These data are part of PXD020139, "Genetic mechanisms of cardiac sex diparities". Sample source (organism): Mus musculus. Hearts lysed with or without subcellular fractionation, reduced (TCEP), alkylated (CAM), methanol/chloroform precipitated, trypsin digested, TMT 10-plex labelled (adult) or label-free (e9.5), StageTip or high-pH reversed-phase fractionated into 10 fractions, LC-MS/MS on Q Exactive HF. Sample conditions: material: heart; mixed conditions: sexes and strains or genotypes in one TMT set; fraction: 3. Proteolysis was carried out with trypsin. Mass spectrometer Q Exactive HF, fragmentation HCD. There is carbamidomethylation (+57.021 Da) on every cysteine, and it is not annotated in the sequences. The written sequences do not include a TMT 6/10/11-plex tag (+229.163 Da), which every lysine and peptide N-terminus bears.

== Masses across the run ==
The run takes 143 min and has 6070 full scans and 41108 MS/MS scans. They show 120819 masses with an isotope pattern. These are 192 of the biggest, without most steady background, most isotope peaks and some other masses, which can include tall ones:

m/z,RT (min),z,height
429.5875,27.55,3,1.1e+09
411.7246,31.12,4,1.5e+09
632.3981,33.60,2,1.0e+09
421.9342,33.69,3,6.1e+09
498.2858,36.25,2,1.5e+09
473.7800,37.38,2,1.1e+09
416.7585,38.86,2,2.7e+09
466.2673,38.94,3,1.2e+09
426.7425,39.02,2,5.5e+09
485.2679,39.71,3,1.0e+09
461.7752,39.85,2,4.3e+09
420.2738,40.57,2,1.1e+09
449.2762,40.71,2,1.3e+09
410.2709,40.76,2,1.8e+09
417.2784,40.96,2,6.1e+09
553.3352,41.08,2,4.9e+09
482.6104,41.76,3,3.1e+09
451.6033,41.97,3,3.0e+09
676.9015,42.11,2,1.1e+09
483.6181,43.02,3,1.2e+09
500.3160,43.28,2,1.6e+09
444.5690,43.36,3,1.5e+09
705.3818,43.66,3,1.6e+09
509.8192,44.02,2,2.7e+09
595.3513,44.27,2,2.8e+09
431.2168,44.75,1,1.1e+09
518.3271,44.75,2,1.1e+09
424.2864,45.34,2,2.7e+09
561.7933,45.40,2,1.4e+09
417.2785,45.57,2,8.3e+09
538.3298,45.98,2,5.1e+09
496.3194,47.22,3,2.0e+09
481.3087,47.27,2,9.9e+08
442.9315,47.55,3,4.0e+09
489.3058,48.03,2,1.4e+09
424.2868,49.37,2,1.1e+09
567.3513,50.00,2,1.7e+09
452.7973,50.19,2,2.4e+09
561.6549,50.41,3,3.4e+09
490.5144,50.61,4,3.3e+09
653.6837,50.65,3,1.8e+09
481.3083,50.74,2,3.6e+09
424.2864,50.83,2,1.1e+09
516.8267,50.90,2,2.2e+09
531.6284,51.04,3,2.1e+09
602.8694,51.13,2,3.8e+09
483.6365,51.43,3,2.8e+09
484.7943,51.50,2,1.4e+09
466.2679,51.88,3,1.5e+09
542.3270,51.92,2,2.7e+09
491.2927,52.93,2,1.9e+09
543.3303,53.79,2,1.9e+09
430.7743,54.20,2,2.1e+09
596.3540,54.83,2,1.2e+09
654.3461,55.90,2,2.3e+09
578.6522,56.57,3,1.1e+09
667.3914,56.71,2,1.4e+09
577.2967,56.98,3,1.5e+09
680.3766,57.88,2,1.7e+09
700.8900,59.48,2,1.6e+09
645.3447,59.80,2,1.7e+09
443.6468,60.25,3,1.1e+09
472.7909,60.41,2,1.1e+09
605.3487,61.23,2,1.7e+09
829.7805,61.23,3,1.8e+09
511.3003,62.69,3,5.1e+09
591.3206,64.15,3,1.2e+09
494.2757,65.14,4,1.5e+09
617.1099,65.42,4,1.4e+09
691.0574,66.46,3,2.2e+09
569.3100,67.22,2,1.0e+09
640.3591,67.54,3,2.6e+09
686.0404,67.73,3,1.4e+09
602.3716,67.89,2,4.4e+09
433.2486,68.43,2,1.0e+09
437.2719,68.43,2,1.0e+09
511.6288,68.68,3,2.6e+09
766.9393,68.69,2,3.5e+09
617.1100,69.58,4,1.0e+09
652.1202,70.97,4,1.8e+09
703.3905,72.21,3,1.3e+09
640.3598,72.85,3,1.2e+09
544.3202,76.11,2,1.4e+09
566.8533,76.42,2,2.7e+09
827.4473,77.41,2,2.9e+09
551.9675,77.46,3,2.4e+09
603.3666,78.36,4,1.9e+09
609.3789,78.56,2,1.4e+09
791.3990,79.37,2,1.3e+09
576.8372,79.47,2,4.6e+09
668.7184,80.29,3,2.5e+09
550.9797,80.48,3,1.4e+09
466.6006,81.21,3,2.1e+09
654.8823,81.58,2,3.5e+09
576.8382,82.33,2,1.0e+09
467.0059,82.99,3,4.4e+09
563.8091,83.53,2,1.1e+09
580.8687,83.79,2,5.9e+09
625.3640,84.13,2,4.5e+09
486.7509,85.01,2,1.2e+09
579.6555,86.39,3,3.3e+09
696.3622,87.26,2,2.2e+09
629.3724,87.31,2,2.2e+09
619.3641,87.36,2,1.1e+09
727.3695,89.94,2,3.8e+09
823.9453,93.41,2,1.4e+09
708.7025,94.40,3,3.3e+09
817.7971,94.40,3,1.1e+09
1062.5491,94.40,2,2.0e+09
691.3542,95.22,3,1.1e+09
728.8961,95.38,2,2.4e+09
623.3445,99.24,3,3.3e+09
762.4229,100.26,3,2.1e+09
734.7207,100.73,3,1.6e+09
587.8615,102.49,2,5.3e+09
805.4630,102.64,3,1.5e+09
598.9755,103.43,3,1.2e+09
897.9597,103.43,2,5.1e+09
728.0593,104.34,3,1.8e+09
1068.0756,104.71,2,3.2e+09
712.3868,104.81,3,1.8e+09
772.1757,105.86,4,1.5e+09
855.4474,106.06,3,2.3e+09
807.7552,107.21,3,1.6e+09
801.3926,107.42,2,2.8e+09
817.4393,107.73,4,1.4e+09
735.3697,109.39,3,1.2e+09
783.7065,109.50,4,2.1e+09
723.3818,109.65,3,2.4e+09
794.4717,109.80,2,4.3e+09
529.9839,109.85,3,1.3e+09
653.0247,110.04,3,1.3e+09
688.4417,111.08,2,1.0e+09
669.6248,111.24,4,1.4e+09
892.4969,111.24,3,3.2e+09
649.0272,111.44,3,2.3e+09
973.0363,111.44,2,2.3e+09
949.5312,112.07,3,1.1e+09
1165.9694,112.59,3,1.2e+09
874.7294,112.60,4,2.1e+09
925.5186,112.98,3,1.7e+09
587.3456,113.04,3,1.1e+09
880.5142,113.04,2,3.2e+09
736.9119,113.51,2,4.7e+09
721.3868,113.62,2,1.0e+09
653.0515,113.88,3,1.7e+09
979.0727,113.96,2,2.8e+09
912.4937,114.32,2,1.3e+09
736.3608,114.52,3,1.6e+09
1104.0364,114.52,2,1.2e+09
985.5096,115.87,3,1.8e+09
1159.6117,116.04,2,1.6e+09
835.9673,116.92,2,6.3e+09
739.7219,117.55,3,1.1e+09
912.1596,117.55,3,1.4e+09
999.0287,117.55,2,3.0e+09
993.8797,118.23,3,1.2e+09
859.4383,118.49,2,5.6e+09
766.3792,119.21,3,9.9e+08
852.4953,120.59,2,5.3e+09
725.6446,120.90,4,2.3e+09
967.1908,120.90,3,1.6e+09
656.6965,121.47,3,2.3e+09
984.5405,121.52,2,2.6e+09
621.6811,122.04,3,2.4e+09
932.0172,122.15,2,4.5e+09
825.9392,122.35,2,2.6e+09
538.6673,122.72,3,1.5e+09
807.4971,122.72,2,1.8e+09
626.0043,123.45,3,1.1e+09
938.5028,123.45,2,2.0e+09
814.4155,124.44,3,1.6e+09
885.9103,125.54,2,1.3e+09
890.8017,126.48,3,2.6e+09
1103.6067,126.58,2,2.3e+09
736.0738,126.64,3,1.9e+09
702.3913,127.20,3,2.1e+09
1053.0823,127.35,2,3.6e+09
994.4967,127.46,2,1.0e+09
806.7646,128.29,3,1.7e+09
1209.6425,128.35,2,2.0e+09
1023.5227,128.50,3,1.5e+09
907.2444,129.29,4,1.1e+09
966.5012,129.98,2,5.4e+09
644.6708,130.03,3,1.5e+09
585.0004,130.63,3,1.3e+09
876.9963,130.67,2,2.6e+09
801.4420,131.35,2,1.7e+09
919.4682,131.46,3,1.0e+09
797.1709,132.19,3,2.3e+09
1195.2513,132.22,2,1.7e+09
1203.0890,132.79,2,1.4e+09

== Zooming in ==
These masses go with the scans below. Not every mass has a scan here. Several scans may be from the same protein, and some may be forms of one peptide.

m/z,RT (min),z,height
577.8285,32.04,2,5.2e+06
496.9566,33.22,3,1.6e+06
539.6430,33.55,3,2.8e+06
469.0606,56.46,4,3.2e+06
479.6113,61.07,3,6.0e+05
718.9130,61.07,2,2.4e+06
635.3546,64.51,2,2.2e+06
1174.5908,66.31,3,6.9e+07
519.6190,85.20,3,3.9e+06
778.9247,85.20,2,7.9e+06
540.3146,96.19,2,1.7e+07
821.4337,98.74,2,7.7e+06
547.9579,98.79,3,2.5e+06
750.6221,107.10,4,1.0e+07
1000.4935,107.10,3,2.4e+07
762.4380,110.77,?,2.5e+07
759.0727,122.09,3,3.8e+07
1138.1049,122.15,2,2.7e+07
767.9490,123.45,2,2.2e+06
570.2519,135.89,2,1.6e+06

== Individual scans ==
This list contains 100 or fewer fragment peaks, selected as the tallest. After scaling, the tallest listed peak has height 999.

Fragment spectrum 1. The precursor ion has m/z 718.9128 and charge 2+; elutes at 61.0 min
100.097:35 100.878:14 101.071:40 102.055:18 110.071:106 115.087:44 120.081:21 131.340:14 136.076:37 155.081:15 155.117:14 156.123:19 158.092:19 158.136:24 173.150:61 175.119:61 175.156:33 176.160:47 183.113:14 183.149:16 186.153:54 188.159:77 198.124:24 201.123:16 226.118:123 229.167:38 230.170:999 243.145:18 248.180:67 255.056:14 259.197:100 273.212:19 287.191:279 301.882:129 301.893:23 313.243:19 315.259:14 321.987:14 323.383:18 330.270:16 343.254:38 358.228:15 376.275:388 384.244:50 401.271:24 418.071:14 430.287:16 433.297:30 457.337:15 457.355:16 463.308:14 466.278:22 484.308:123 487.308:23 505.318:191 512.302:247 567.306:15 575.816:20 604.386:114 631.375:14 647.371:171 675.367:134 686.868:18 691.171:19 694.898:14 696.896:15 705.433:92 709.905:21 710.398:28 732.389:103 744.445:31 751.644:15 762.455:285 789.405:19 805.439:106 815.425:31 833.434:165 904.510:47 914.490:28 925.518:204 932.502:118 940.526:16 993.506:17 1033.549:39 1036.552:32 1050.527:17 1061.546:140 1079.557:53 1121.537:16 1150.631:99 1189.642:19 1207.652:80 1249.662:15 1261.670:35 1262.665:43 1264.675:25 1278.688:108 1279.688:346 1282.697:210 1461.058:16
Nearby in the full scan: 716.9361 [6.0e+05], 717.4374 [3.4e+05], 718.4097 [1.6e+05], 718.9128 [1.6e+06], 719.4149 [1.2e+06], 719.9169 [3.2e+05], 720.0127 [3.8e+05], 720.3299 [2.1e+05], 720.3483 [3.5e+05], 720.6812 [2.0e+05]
Ranked matches:
1) GPQYGTVEK (prob. 0.99)
Identified fragments: Q immonium at 101.071 | E immonium at 102.055 | Y immonium at 136.076 | internal-TV-H2O at 183.113 | internal-PQ-CO at 198.124 | internal-TV at 201.123 | internal-PQ at 226.118 | whole tag at 230.170 | a1 at 259.197 | b1 at 287.191 | y1 at 376.275 | b2 at 384.244 | a3 at 484.308 | y2-H2O at 487.308 | y2 at 505.318 | b3 at 512.302 | y8-NH3 2+ at 567.306 | y8 2+ at 575.816 | y3 at 604.386 | a4 at 647.371 | b4 at 675.367 | y4 at 705.433 | p-H2O 2+ at 709.905 | p-NH3 2+ at 710.398 | b5 at 732.389 | y5-H2O at 744.445 | y5 at 762.455 | a6 at 805.439 | b6-H2O at 815.425 | b6 at 833.434 | a7 at 904.510 | b7-H2O at 914.490 | y6 at 925.518 | b7 at 932.502 | a8 at 1033.549 | y7-NH3 at 1036.552 | b8 at 1061.546 | y8 at 1150.631

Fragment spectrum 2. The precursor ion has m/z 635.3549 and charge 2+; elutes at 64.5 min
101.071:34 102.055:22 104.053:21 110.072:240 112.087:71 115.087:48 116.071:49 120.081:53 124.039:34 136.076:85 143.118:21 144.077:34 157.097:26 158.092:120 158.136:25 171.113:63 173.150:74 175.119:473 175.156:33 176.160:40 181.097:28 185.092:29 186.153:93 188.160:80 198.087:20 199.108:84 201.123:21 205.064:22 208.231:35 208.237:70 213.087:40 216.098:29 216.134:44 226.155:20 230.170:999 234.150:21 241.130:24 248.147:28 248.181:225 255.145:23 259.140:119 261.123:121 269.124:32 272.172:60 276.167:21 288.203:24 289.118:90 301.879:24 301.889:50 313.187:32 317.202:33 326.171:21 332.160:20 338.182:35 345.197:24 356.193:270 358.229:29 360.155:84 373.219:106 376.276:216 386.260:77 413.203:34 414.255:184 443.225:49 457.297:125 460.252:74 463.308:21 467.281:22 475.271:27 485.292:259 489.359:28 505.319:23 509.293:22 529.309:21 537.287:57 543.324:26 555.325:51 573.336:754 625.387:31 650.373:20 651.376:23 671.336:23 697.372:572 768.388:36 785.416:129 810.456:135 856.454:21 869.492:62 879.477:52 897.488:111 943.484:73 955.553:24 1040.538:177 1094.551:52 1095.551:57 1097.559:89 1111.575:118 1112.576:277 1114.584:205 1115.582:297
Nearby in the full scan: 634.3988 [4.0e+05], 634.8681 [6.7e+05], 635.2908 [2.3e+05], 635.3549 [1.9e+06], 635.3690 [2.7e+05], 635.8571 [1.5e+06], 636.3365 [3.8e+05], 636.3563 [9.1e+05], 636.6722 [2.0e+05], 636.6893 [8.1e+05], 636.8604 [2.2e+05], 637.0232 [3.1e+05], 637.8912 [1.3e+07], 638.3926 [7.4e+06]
Ranked matches:
1) PSAPDLSPTR (prob. 0.99)
Identified fragments: R-NH3 immonium at 112.087 | internal-SP-CO at 157.097 | y1-NH3 at 158.092 | internal-PT-CO at 171.113 | y1 at 175.119 | internal-PT-H2O at 181.097 | internal-SP at 185.092 | internal-PT at 199.108 | internal-LS at 201.123 | internal-PD at 213.087 | whole tag at 230.170 | y2-NH3 at 259.140 | y2 at 276.167 | internal-PDL at 326.171 | y3-NH3 at 356.193 | y3 at 373.219 | a2 at 386.260 | internal-PDLS at 413.203 | b2 at 414.255 | y4-NH3 at 443.225 | a3 at 457.297 | y4 at 460.252 | b3-H2O at 467.281 | b3 at 485.292 | y5-H2O at 555.325 | y5 at 573.336 | y6-NH3 at 671.336 | b5 at 697.372 | y7-NH3 at 768.388 | y7 at 785.416 | b6 at 810.456 | y8 at 856.454 | a7 at 869.492 | b7-H2O at 879.477 | b7 at 897.488 | y9 at 943.484

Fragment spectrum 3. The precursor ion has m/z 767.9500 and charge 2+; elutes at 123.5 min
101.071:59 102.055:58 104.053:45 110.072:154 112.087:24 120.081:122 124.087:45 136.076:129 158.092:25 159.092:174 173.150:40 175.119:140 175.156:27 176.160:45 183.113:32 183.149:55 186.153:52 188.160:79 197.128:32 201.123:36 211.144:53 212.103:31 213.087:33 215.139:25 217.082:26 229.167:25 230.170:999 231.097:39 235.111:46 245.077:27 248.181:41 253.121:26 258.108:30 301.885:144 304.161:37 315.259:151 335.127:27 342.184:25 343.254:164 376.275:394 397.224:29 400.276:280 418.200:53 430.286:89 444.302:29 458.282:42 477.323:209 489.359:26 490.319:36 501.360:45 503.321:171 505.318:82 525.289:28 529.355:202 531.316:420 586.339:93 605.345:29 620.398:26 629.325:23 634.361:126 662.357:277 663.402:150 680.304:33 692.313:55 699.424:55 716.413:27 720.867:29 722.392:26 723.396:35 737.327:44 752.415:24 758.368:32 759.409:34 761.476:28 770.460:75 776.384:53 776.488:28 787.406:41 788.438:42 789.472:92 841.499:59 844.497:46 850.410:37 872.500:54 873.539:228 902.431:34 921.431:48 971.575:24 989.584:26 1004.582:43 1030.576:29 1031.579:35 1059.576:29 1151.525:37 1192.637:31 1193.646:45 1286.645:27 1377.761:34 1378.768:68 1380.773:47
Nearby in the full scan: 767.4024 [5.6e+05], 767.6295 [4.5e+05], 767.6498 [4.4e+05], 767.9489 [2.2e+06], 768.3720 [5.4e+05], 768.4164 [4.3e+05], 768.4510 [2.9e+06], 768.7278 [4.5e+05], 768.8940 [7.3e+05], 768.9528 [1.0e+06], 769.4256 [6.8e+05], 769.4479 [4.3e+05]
Ranked matches:
1) LGMMPLWTK (prob. 0.99)
Identified fragments: M immonium at 104.053 | W immonium at 159.092 | whole tag at 230.170 | a1 at 315.259 | internal-MPL at 342.184 | b1 at 343.254 | y1 at 376.275 | internal-PLW at 397.224 | b2 at 400.276 | y2 at 477.323 | a3 at 503.321 | b3 at 531.316 | a4 at 634.361 | b4 at 662.357 | y3 at 663.402 | b5 at 759.409 | y4 at 776.488 | a6 at 844.497 | b6 at 872.500 | y5 at 873.539 | y6 at 1004.582 | y8 at 1192.637 | y8 iso1 at 1193.646

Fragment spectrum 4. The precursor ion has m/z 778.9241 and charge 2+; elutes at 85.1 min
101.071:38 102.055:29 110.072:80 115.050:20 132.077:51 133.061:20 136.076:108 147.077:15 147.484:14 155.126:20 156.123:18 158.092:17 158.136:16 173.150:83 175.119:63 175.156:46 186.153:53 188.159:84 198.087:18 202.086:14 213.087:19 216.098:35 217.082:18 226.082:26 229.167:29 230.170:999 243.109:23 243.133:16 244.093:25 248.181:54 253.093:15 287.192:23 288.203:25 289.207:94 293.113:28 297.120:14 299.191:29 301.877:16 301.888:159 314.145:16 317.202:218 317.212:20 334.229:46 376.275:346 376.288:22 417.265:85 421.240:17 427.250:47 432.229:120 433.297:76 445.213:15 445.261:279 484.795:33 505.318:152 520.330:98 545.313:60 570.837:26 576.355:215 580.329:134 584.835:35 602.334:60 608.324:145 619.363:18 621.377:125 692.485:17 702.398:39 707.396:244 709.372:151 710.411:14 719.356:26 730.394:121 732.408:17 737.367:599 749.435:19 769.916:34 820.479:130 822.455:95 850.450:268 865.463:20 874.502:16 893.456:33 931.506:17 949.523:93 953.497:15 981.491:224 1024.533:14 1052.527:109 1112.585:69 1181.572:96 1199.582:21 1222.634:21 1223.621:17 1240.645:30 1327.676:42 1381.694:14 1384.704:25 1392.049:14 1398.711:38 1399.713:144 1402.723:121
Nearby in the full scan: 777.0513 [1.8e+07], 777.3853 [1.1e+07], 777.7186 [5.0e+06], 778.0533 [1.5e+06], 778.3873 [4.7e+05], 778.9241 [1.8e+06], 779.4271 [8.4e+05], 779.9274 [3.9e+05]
Ranked matches:
1) SQYEIMAEK (prob. 0.99)
Identified fragments: Q immonium at 101.071 | E immonium at 102.055 | Y immonium at 136.076 | whole tag at 230.170 | internal-EI at 243.133 | a1 at 289.207 | internal-YE at 293.113 | b1 at 317.202 | y1 at 376.275 | a2 at 417.265 | b2-H2O at 427.250 | internal-EIMA at 445.213 | b2 at 445.261 | y2 at 505.318 | y3 at 576.355 | a3 at 580.329 | b3 at 608.324 | y4 at 707.396 | a4 at 709.372 | b4-H2O at 719.356 | b4 at 737.367 | p-H2O 2+ at 769.916 | y5 at 820.479 | a5 at 822.455 | b5 at 850.450 | y6-H2O at 931.506 | y6 at 949.523 | a6 at 953.497 | b6 at 981.491 | a7 at 1024.533 | b7 at 1052.527 | y7 at 1112.585 | b8 at 1181.572 | y8-H2O at 1222.634 | y8-NH3 at 1223.621 | y8 at 1240.645

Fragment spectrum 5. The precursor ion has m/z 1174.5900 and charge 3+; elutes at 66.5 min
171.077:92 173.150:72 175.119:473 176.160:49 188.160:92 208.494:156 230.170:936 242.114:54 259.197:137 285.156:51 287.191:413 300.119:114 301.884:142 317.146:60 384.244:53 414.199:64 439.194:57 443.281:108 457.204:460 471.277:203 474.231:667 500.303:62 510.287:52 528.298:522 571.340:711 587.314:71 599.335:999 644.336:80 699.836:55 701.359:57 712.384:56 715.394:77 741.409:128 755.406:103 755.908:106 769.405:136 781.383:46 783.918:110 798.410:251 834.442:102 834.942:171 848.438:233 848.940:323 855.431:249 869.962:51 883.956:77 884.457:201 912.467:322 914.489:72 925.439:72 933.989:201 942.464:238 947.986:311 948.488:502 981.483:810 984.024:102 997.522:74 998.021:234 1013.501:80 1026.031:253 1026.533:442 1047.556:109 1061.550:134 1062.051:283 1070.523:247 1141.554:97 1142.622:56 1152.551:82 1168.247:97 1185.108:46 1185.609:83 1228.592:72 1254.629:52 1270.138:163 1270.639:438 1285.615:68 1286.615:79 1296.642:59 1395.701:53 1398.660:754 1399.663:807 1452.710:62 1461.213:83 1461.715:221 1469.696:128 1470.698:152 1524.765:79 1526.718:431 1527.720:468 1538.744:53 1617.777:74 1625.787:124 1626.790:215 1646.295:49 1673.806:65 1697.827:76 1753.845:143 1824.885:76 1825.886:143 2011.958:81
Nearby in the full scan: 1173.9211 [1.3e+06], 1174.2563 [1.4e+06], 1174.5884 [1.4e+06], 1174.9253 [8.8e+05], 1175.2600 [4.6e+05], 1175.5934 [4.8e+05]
Ranked matches: no peptide assigned

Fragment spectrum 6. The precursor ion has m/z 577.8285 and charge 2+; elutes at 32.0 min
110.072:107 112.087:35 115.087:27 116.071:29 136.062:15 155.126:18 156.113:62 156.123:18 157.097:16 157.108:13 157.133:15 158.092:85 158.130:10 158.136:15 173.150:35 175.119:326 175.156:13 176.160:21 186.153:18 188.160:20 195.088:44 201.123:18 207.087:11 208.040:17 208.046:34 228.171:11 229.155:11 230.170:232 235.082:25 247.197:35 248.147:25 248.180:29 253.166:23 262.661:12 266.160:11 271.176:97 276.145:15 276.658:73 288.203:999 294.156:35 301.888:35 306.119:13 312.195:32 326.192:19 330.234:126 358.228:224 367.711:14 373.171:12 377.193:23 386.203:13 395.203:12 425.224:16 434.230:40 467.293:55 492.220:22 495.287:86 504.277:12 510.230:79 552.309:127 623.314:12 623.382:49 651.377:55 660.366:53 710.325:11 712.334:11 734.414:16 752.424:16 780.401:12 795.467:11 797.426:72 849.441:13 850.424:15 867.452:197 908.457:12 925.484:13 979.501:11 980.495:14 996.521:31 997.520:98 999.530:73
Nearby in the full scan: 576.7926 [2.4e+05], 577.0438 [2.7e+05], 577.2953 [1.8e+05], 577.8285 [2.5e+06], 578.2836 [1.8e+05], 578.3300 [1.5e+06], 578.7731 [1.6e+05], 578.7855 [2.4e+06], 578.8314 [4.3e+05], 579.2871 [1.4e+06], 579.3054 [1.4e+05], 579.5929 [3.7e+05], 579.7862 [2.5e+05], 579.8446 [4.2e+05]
Ranked matches:
1) QHGVTDLR (prob. 0.99)
Identified fragments: H immonium at 110.072 | R-NH3 immonium at 112.087 | internal-GV at 157.097 | y1-H2O at 157.108 | y1-NH3 at 158.092 | y1 at 175.119 | internal-HG at 195.088 | internal-VT at 201.123 | whole tag at 230.170 | y2-NH3 at 271.176 | y2 at 288.203 | internal-HGV at 294.156 | b4 2+ at 326.192 | a1 at 330.234 | b1 at 358.228 | b5-H2O 2+ at 367.711 | internal-GVTD at 373.171 | y3-NH3 at 386.203 | internal-HGVT at 395.203 | b6-H2O 2+ at 425.224 | b6 2+ at 434.230 | a2 at 467.293 | b2 at 495.287 | y4 at 504.277 | b3 at 552.309 | a4 at 623.382 | b4 at 651.377 | y6 at 660.366 | b5-H2O at 734.414 | b5 at 752.424 | y7-NH3 at 780.401 | y7 at 797.426 | b6-H2O at 849.441 | b6-NH3 at 850.424 | b6 at 867.452

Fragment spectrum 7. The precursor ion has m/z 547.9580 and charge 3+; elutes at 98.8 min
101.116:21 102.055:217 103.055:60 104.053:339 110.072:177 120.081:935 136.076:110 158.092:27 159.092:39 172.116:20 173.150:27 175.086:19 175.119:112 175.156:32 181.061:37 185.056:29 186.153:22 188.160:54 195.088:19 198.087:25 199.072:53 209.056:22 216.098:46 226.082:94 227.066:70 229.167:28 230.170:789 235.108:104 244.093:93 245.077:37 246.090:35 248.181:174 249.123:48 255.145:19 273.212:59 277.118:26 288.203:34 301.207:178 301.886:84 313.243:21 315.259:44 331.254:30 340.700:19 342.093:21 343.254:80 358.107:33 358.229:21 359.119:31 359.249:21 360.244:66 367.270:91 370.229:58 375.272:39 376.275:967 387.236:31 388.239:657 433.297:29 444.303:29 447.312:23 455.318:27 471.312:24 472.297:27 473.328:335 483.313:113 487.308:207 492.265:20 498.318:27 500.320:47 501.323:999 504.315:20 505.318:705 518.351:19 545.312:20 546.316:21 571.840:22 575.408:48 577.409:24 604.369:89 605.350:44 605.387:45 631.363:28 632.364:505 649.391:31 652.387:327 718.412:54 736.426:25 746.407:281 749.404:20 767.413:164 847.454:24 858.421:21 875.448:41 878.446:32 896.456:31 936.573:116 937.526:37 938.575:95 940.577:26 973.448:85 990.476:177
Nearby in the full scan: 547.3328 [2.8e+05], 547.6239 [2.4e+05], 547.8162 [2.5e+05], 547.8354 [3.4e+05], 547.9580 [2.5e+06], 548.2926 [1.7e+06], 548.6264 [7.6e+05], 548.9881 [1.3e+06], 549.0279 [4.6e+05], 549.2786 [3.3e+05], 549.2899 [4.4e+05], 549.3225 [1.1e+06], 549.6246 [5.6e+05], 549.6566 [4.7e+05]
Ranked matches:
1) ASLMNEDFEK (prob. 0.99)
Identified fragments: E immonium at 102.055 | M immonium at 104.053 | F immonium at 120.081 | internal-NE-CO at 216.098 | internal-NE-H2O at 226.082 | internal-ED-H2O at 227.066 | whole tag at 230.170 | internal-NE at 244.093 | internal-ED at 245.077 | internal-MN at 246.090 | internal-FE-CO at 249.123 | a1 at 273.212 | internal-FE at 277.118 | b1 at 301.207 | internal-NED at 359.119 | y1-NH3 at 359.249 | a2 at 360.244 | b2-H2O at 370.229 | y1 at 376.275 | b2 at 388.239 | a3 at 473.328 | b3-H2O at 483.313 | y2-H2O at 487.308 | b3 at 501.323 | y2 at 505.318 | a4 at 604.369 | b4 at 632.364 | y3 at 652.387 | a5 at 718.412 | b5 at 746.407 | y4-H2O at 749.404 | y4 at 767.413 | a6 at 847.454 | b6-NH3 at 858.421 | b6 at 875.448 | y5-H2O at 878.446 | y5 at 896.456 | b7-NH3 at 973.448 | b7 at 990.476

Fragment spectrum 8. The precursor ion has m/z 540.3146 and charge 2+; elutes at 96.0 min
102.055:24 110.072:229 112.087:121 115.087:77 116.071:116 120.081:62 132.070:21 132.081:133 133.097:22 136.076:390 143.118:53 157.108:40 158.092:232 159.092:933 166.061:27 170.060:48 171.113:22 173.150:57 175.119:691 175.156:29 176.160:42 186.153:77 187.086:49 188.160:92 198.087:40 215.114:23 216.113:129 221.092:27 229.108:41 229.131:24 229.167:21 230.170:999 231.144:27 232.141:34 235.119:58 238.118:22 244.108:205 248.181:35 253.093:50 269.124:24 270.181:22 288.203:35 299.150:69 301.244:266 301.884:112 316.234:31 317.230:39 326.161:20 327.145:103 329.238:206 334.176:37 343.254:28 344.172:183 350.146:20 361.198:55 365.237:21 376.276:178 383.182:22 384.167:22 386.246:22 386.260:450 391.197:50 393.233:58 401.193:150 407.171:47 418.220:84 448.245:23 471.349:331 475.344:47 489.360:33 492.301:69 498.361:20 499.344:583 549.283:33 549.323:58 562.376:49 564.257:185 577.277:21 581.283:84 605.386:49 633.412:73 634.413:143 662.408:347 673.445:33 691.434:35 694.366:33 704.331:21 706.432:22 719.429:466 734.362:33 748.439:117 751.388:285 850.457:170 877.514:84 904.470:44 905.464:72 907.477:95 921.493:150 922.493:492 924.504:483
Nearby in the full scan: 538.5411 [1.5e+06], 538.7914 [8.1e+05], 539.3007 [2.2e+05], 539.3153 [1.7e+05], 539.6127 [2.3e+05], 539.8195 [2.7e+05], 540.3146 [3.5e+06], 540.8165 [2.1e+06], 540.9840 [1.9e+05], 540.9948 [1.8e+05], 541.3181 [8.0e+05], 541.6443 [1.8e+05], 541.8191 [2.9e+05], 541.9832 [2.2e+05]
Ranked matches:
1) VGIYGWR (prob. 0.99)
Identified fragments: R-NH3 immonium at 112.087 | Y immonium at 136.076 | internal-GI-CO at 143.118 | y1-H2O at 157.108 | y1-NH3 at 158.092 | W immonium at 159.092 | internal-GI at 171.113 | y1 at 175.119 | internal-GW-CO at 216.113 | internal-YG at 221.092 | whole tag at 230.170 | internal-GW at 244.108 | a1 at 301.244 | b1 at 329.238 | internal-GIY at 334.176 | y2-NH3 at 344.172 | y2 at 361.198 | b2 at 386.260 | internal-GIYG at 391.197 | y3-NH3 at 401.193 | internal-YGW at 407.171 | y3 at 418.220 | a3 at 471.349 | b3 at 499.344 | y4-NH3 at 564.257 | y4 at 581.283 | a4 at 634.413 | b4 at 662.408 | a5 at 691.434 | y5 at 694.366 | b5 at 719.429 | y6-NH3 at 734.362 | y6 at 751.388

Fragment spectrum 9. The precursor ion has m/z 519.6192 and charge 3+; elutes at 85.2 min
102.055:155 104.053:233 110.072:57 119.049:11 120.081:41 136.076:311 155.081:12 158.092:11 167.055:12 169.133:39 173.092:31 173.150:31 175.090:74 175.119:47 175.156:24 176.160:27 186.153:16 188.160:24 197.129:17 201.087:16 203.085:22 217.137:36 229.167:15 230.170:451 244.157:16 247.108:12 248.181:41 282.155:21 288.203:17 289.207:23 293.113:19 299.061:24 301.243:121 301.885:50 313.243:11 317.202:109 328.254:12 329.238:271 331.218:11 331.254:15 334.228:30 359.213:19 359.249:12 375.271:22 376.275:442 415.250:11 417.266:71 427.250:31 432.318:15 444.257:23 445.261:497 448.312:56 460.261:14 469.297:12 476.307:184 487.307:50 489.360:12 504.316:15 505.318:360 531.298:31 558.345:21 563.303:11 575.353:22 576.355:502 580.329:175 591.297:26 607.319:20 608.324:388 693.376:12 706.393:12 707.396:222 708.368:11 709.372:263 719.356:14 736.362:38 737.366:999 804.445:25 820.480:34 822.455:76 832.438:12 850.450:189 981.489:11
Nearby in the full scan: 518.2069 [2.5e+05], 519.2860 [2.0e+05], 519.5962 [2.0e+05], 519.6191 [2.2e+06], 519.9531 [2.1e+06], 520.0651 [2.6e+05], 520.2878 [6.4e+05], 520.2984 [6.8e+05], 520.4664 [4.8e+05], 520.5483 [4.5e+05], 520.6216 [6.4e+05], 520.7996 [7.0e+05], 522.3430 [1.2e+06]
Same neutral mass as scan 4, in a different charge state and at about the same time. Recurring here: that scan's b4, b5, b6, y1, y2, y3, y4 and y5.
Ranked matches:
1) SQYEIMAEK (prob. 0.99)
Identified fragments: E immonium at 102.055 | M immonium at 104.053 | Y immonium at 136.076 | internal-AE-CO at 173.092 | internal-MA-CO at 175.090 | internal-AE at 201.087 | internal-MA at 203.085 | whole tag at 230.170 | y2-H2O 2+ at 244.157 | a1 at 289.207 | internal-YE at 293.113 | b1 at 317.202 | y1-NH3 at 359.249 | y1 at 376.275 | a2 at 417.266 | b2-H2O at 427.250 | b2 at 445.261 | y2-H2O at 487.307 | y2 at 505.318 | y3-H2O at 558.345 | y3 at 576.355 | a3 at 580.329 | b3-NH3 at 591.297 | b3 at 608.324 | y4 at 707.396 | a4 at 709.372 | b4-H2O at 719.356 | b4 at 737.366 | y5 at 820.480 | a5 at 822.455 | b5-H2O at 832.438 | b5 at 850.450 | b6 at 981.489

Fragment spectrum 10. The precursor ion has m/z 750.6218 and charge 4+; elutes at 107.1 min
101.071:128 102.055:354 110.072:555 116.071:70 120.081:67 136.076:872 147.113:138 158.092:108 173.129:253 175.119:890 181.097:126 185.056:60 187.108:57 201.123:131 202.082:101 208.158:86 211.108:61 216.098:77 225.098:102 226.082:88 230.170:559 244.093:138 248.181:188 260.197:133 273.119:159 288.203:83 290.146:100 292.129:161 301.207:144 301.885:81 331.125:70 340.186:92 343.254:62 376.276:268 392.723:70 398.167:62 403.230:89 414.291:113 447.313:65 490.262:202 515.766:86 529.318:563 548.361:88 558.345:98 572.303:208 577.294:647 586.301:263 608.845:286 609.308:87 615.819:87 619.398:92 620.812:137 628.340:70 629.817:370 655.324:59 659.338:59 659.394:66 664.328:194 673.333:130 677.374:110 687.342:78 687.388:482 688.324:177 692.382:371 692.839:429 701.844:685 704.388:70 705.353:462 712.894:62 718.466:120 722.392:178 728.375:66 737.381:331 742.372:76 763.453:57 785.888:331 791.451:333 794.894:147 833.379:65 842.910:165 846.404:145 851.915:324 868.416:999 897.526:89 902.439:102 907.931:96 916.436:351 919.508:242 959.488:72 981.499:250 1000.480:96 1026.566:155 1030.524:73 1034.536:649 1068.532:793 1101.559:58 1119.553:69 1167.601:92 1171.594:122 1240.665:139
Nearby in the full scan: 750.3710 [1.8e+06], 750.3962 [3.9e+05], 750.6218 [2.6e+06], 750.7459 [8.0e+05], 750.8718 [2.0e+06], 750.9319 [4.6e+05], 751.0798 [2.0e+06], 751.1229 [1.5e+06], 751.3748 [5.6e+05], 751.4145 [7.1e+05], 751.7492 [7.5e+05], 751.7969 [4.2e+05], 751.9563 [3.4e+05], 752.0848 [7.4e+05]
Ranked matches:
1) ALDYVQDHSSGVSNEVSIYQSSIDR at M+1 (prob. 0.99)
Identified fragments: Q immonium at 101.071 | E immonium at 102.055 | H immonium at 110.072 | Y immonium at 136.076 | y1-NH3 at 158.092 | internal-SI-CO at 173.129 | y1 at 175.119 | internal-VS at 187.108 | internal-SI at 201.123 | internal-SN at 202.082 | internal-QS at 216.098 | internal-HS at 225.098 | whole tag at 230.170 | internal-QD at 244.093 | y2-NH3 at 273.119 | y2 at 290.146 | internal-YQ at 292.129 | b1 at 301.207 | internal-SNE at 331.125 | y3 at 403.230 | b2 at 414.291 | y4 at 490.262 | b3 at 529.318 | y5 at 577.294 | b8 2+ at 586.301 | b9-H2O 2+ at 620.812 | b9 2+ at 629.817 | b10-H2O 2+ at 664.328 | b10 2+ at 673.333 | y6-H2O at 687.342 | y6-NH3 at 688.324 | b4 at 692.382 | b11-H2O 2+ at 692.839 | b11 2+ at 701.844 | y6 at 705.353 | b12-H2O 2+ at 742.372 | a5 at 763.453 | b13-H2O 2+ at 785.888 | b5 at 791.451 | b13 2+ at 794.894 | b14-H2O 2+ at 842.910 | b14 2+ at 851.915 | y7 at 868.416 | b15-NH3 2+ at 907.931 | b15 2+ at 916.436 | b6 at 919.508 | y8 at 981.499 | b17-H2O 2+ at 1000.480 | b7 at 1034.536 | y9 at 1068.532 | y10 at 1167.601 | b8 at 1171.594

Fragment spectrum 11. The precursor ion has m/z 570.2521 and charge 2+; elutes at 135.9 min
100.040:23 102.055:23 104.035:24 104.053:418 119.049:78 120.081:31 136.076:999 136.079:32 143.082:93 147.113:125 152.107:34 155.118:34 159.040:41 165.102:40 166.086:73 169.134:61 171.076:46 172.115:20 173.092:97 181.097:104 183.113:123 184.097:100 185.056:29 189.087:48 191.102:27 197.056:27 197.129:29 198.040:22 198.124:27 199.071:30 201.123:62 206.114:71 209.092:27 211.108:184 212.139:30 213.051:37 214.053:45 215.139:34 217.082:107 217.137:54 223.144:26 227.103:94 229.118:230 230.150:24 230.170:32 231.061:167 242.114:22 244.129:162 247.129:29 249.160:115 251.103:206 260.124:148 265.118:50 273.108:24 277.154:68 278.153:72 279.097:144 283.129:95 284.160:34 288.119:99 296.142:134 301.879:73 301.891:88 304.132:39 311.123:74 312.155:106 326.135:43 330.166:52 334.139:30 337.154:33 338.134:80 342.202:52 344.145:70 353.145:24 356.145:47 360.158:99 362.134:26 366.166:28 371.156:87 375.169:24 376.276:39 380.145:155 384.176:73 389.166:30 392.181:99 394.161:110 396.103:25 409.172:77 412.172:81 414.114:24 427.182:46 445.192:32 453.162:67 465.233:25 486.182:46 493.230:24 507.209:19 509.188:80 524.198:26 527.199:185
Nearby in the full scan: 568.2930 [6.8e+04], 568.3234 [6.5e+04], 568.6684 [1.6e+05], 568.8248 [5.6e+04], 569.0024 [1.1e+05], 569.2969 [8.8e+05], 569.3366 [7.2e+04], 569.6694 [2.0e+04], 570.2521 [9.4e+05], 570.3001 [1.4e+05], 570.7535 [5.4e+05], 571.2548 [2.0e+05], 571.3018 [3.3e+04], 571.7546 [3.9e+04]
Ranked matches: unidentified

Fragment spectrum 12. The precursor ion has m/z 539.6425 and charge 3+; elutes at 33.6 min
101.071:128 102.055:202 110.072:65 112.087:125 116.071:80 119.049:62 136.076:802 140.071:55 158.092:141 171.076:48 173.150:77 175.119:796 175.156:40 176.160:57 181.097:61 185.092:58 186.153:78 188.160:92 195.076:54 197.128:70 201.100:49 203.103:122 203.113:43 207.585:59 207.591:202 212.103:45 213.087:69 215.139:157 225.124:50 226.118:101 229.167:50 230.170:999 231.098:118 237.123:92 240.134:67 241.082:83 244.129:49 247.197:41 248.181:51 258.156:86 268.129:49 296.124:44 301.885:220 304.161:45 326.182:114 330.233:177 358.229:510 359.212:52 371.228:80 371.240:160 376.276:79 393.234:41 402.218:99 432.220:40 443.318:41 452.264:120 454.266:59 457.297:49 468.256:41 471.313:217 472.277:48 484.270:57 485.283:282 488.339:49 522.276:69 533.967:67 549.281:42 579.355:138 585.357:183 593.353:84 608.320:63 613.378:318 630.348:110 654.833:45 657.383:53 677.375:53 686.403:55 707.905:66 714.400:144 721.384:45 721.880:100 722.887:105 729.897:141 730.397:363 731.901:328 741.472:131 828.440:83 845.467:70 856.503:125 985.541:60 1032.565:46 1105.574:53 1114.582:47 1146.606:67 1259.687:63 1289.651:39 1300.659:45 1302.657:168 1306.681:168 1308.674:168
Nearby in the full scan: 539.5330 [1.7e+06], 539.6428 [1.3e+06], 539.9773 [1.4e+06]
Ranked matches:
1) QLNENKQER (prob. 0.99)
Identified fragments: Q immonium at 101.071 | E immonium at 102.055 | R-NH3 immonium at 112.087 | y1-NH3 at 158.092 | y1 at 175.119 | whole tag at 230.170 | y2 at 304.161 | a1 at 330.233 | b1 at 358.229 | y3 at 432.220 | a2 at 443.318 | y5 2+ at 452.264 | b2 at 471.313 | p-NH3 3+ at 533.967 | b3 at 585.357 | b6 2+ at 593.353 | y8 2+ at 630.348 | b7 2+ at 657.383 | a4 at 686.403 | b4 at 714.400 | b5 at 828.440 | y6 at 1032.565 | y7 at 1146.606 | y8 at 1259.687

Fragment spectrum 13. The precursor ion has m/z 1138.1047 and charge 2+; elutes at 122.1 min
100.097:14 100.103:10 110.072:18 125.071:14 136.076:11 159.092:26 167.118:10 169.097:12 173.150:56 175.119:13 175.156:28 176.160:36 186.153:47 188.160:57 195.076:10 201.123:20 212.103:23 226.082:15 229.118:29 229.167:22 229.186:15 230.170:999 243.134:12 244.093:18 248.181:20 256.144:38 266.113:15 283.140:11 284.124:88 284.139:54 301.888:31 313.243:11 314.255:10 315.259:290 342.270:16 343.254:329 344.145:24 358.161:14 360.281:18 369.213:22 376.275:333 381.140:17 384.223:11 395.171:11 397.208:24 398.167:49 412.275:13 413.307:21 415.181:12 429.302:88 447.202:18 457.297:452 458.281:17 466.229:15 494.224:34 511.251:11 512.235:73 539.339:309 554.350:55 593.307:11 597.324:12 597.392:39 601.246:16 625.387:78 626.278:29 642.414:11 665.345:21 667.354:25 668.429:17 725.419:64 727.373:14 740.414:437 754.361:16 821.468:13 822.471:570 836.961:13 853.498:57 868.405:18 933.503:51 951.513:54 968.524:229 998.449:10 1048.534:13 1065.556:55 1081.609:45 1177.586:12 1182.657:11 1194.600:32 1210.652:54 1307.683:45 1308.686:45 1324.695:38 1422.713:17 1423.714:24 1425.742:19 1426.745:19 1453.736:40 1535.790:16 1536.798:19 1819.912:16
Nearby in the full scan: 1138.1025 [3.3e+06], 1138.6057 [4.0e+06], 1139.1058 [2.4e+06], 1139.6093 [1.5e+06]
Ranked matches:
1) INPADIDLENEPWYK (prob. 0.99)
Identified fragments: Y immonium at 136.076 | W immonium at 159.092 | internal-PA at 169.097 | internal-DI-CO at 201.123 | internal-NP at 212.103 | internal-EN-H2O at 226.082 | internal-DI at 229.118 | whole tag at 230.170 | internal-LE at 243.134 | internal-EN at 244.093 | internal-PW-CO at 256.144 | internal-NPA at 283.140 | internal-PAD at 284.124 | internal-PW at 284.139 | a1 at 315.259 | b1 at 343.254 | internal-DID at 344.145 | internal-DLE at 358.161 | y1 at 376.275 | internal-PADI at 397.208 | internal-NPAD at 398.167 | internal-ADID at 415.181 | a2 at 429.302 | internal-PWY at 447.202 | b2 at 457.297 | internal-PADID at 512.235 | y2 at 539.339 | b3 at 554.350 | a4 at 597.392 | b4 at 625.387 | y3 at 725.419 | b5 at 740.414 | y4 at 822.471 | b6 at 853.498 | y5-H2O at 933.503 | y5 at 951.513 | b7 at 968.524 | y6-NH3 at 1048.534 | y6 at 1065.556 | b8 at 1081.609 | a9 at 1182.657 | y7 at 1194.600 | b9 at 1210.652 | y8 at 1307.683 | y8 iso1 at 1308.686 | b10 at 1324.695 | y9 at 1422.713 | y9 iso1 at 1423.714 | a11 at 1425.742 | a11 iso1 at 1426.745 | b11 at 1453.736 | y10 at 1535.790 | y10 iso1 at 1536.798

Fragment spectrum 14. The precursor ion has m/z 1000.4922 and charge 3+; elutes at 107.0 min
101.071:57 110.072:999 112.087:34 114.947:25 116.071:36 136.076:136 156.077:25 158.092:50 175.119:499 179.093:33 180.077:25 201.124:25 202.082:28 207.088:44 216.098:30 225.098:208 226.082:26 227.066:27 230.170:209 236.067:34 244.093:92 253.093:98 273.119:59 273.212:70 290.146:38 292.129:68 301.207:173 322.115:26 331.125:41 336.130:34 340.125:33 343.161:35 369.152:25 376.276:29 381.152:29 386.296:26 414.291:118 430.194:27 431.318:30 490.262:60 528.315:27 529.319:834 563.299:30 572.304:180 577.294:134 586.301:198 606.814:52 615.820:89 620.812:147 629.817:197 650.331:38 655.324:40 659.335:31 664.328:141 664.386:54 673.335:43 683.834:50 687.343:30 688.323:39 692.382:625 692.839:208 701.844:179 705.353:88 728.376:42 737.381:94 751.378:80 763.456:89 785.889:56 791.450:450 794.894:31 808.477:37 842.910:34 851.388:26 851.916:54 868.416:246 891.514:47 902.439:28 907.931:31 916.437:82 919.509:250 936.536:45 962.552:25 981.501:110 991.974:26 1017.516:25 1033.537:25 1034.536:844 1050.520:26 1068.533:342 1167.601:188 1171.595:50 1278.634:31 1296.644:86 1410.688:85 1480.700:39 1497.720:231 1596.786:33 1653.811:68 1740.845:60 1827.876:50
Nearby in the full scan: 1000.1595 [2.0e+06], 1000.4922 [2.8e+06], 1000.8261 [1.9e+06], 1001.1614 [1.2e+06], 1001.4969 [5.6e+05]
Ranked matches:
1) ALDYVQDHSSGVSNEVSIYQSSIDR at M+1 (prob. 0.99)
Identified fragments: Q immonium at 101.071 | H immonium at 110.072 | R-NH3 immonium at 112.087 | Y immonium at 136.076 | y1-NH3 at 158.092 | y1 at 175.119 | internal-SI at 201.124 | internal-SN at 202.082 | internal-HS-H2O at 207.088 | internal-QS at 216.098 | internal-HS at 225.098 | whole tag at 230.170 | internal-QD at 244.093 | internal-DH at 253.093 | y2-NH3 at 273.119 | a1 at 273.212 | y2 at 290.146 | internal-YQ at 292.129 | b1 at 301.207 | internal-DHS-H2O at 322.115 | internal-SNE at 331.125 | internal-DHS at 340.125 | internal-VQD at 343.161 | internal-HSSG at 369.152 | internal-QDH at 381.152 | a2 at 386.296 | b2 at 414.291 | internal-VSNE at 430.194 | y4 at 490.262 | b3 at 529.319 | y5 at 577.294 | b8 2+ at 586.301 | b9-H2O 2+ at 620.812 | b9 2+ at 629.817 | b10-H2O 2+ at 664.328 | a4 at 664.386 | b10 2+ at 673.335 | y6-H2O at 687.343 | y6-NH3 at 688.323 | b4 at 692.382 | b11-H2O 2+ at 692.839 | b11 2+ at 701.844 | y6 at 705.353 | b12 2+ at 751.378 | a5 at 763.456 | b13-H2O 2+ at 785.889 | b5 at 791.450 | b13 2+ at 794.894 | b14-H2O 2+ at 842.910 | y7-NH3 at 851.388 | b14 2+ at 851.916 | y7 at 868.416 | a6 at 891.514 | b15-NH3 2+ at 907.931 | b15 2+ at 916.437 | b6 at 919.509 | y8 at 981.501 | b7-NH3 at 1017.516 | b7 at 1034.536 | y9-H2O at 1050.520 | y9 at 1068.533 | y10 at 1167.601 | b8 at 1171.595 | y11-H2O at 1278.634 | y11 at 1296.644 | y12 at 1410.688 | y13-NH3 at 1480.700 | y13 at 1497.720 | y14 at 1596.786 | y15 at 1653.811 | y16 at 1740.845 | y17 at 1827.876

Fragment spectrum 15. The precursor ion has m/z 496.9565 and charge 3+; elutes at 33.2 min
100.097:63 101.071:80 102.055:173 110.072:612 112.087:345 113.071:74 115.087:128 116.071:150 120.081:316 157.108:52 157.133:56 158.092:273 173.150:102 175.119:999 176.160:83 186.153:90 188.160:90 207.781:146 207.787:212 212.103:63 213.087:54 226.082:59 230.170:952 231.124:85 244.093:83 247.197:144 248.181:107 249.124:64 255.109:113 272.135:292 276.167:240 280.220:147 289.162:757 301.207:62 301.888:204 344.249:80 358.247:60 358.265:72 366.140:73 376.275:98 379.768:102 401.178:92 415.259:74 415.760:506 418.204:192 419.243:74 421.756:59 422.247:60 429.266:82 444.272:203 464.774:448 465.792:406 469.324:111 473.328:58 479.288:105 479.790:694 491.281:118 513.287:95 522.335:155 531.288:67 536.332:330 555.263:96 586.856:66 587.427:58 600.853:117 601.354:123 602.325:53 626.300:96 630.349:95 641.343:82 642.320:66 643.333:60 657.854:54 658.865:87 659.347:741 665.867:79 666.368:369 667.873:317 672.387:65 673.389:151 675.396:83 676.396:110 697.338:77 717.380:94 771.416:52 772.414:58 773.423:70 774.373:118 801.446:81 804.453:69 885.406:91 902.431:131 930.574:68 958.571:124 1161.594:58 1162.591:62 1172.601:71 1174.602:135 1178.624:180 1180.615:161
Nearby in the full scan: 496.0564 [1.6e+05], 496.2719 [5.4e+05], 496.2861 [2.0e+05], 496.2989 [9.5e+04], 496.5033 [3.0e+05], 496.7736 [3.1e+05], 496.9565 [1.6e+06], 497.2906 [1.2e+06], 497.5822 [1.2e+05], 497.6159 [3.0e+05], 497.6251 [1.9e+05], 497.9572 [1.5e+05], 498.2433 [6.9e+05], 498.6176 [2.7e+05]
Ranked matches:
1) KQDGAIENR (prob. 0.99)
Identified fragments: Q immonium at 101.071 | E immonium at 102.055 | R-NH3 immonium at 112.087 | y1-H2O at 157.108 | y1-NH3 at 158.092 | y1 at 175.119 | whole tag at 230.170 | internal-DGA at 244.093 | y2-NH3 at 272.135 | y2 at 289.162 | b2 2+ at 358.247 | y3-NH3 at 401.178 | b3 2+ at 415.760 | y3 at 418.204 | b4 2+ at 444.272 | b5 2+ at 479.790 | p-NH3 3+ at 491.281 | y4 at 531.288 | b6 2+ at 536.332 | b1 at 587.427 | b7 2+ at 600.853 | b7 2+ iso1 at 601.354 | y5 at 602.325 | y6-NH3 at 642.320 | y6 at 659.347 | y7 at 774.373 | y8-NH3 at 885.406 | y8 at 902.431 | a5 at 930.574 | b5 at 958.571

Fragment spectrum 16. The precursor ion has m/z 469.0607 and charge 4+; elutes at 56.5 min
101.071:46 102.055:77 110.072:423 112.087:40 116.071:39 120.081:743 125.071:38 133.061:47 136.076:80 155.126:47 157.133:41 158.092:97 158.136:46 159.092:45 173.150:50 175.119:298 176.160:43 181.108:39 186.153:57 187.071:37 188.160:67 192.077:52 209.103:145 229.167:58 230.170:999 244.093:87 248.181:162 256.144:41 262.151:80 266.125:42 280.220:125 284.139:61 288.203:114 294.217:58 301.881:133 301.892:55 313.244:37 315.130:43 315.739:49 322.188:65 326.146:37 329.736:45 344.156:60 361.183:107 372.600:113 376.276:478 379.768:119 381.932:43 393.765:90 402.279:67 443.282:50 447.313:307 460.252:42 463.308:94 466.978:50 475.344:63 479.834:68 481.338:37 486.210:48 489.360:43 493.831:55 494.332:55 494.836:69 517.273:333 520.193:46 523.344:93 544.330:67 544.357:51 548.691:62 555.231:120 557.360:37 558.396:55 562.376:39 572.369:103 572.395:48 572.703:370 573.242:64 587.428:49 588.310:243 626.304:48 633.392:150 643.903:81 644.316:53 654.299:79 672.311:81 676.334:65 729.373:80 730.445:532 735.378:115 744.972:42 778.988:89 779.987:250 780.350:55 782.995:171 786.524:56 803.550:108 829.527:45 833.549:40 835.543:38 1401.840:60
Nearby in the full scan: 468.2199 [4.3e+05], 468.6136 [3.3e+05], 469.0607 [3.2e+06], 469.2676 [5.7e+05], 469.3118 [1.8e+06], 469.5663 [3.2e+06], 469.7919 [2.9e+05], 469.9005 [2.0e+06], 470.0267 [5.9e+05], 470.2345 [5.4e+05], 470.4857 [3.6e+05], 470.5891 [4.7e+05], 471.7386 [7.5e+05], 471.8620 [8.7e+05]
Ranked matches:
1) KAQKPWAK (prob. 0.99)
Identified fragments: Q immonium at 101.071 | W immonium at 159.092 | whole tag at 230.170 | b1 2+ at 294.217 | b2 2+ at 329.736 | y1 at 376.276 | b4 3+ at 381.932 | b3 2+ at 393.765 | y2 at 447.313 | y5 2+ at 544.357 | b4 2+ at 572.395 | b1 at 587.428 | y3 at 633.392 | y7 2+ at 643.903 | y4 at 730.445 | b3 at 786.524

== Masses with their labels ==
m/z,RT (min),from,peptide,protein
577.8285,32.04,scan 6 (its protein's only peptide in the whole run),QHGVTDLR,Mybpc3 (rests on one peptide)
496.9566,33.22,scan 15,KQDGAIENR,Atp2b1
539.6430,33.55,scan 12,QLNENKQER,U2af2
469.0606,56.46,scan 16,KAQKPWAK,Pacsin2 (or a close relative)
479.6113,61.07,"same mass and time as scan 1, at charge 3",GPQYGTVEK,Pacsin2
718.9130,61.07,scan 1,GPQYGTVEK,Pacsin2
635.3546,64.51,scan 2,PSAPDLSPTR,Sorbs2 (or a close relative)
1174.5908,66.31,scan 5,no label,-
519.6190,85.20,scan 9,SQYEIMAEK,Krt19 (or a close relative)
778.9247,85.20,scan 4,SQYEIMAEK,Krt19 (or a close relative)
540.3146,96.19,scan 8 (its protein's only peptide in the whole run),VGIYGWR,Sgcd (or a close relative) (rests on one peptide)
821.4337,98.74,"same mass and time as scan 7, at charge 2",ASLMNEDFEK,Pacsin2
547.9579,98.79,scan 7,ASLMNEDFEK,Pacsin2
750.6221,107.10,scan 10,ALDYVQDHSSGVSNEVSIYQSSIDR at M+1,Sorbs2 (or a close relative)
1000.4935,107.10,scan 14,ALDYVQDHSSGVSNEVSIYQSSIDR at M+1,Sorbs2 (or a close relative)
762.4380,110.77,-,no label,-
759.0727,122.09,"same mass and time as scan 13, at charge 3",INPADIDLENEPWYK,Sorbs2 (or a close relative)
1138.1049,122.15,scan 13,INPADIDLENEPWYK,Sorbs2 (or a close relative)
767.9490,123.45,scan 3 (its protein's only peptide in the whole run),LGMMPLWTK,Mrpl3 (rests on one peptide)
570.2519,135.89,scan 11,no label,-

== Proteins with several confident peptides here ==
- Scans 1, 7 and 16: 3 peptides of Protein kinase C and casein kinase substrate in neurons protein 2 (Pacsin2, Q9WVE8). These scans cover residues 73-81, 102-111 and 140-147 of its 486 residues. 1 of the peptides could also come from a close relative.
- Scans 2, 10, 13 and 14: 3 peptides of Isoform 2 of Sorbin and SH3 domain-containing protein 2 (Sorbs2, Q3UTJ2-2). These scans cover residues 367-376, 380-394 and 409-433 of its 1295 residues. Each could also come from a close relative.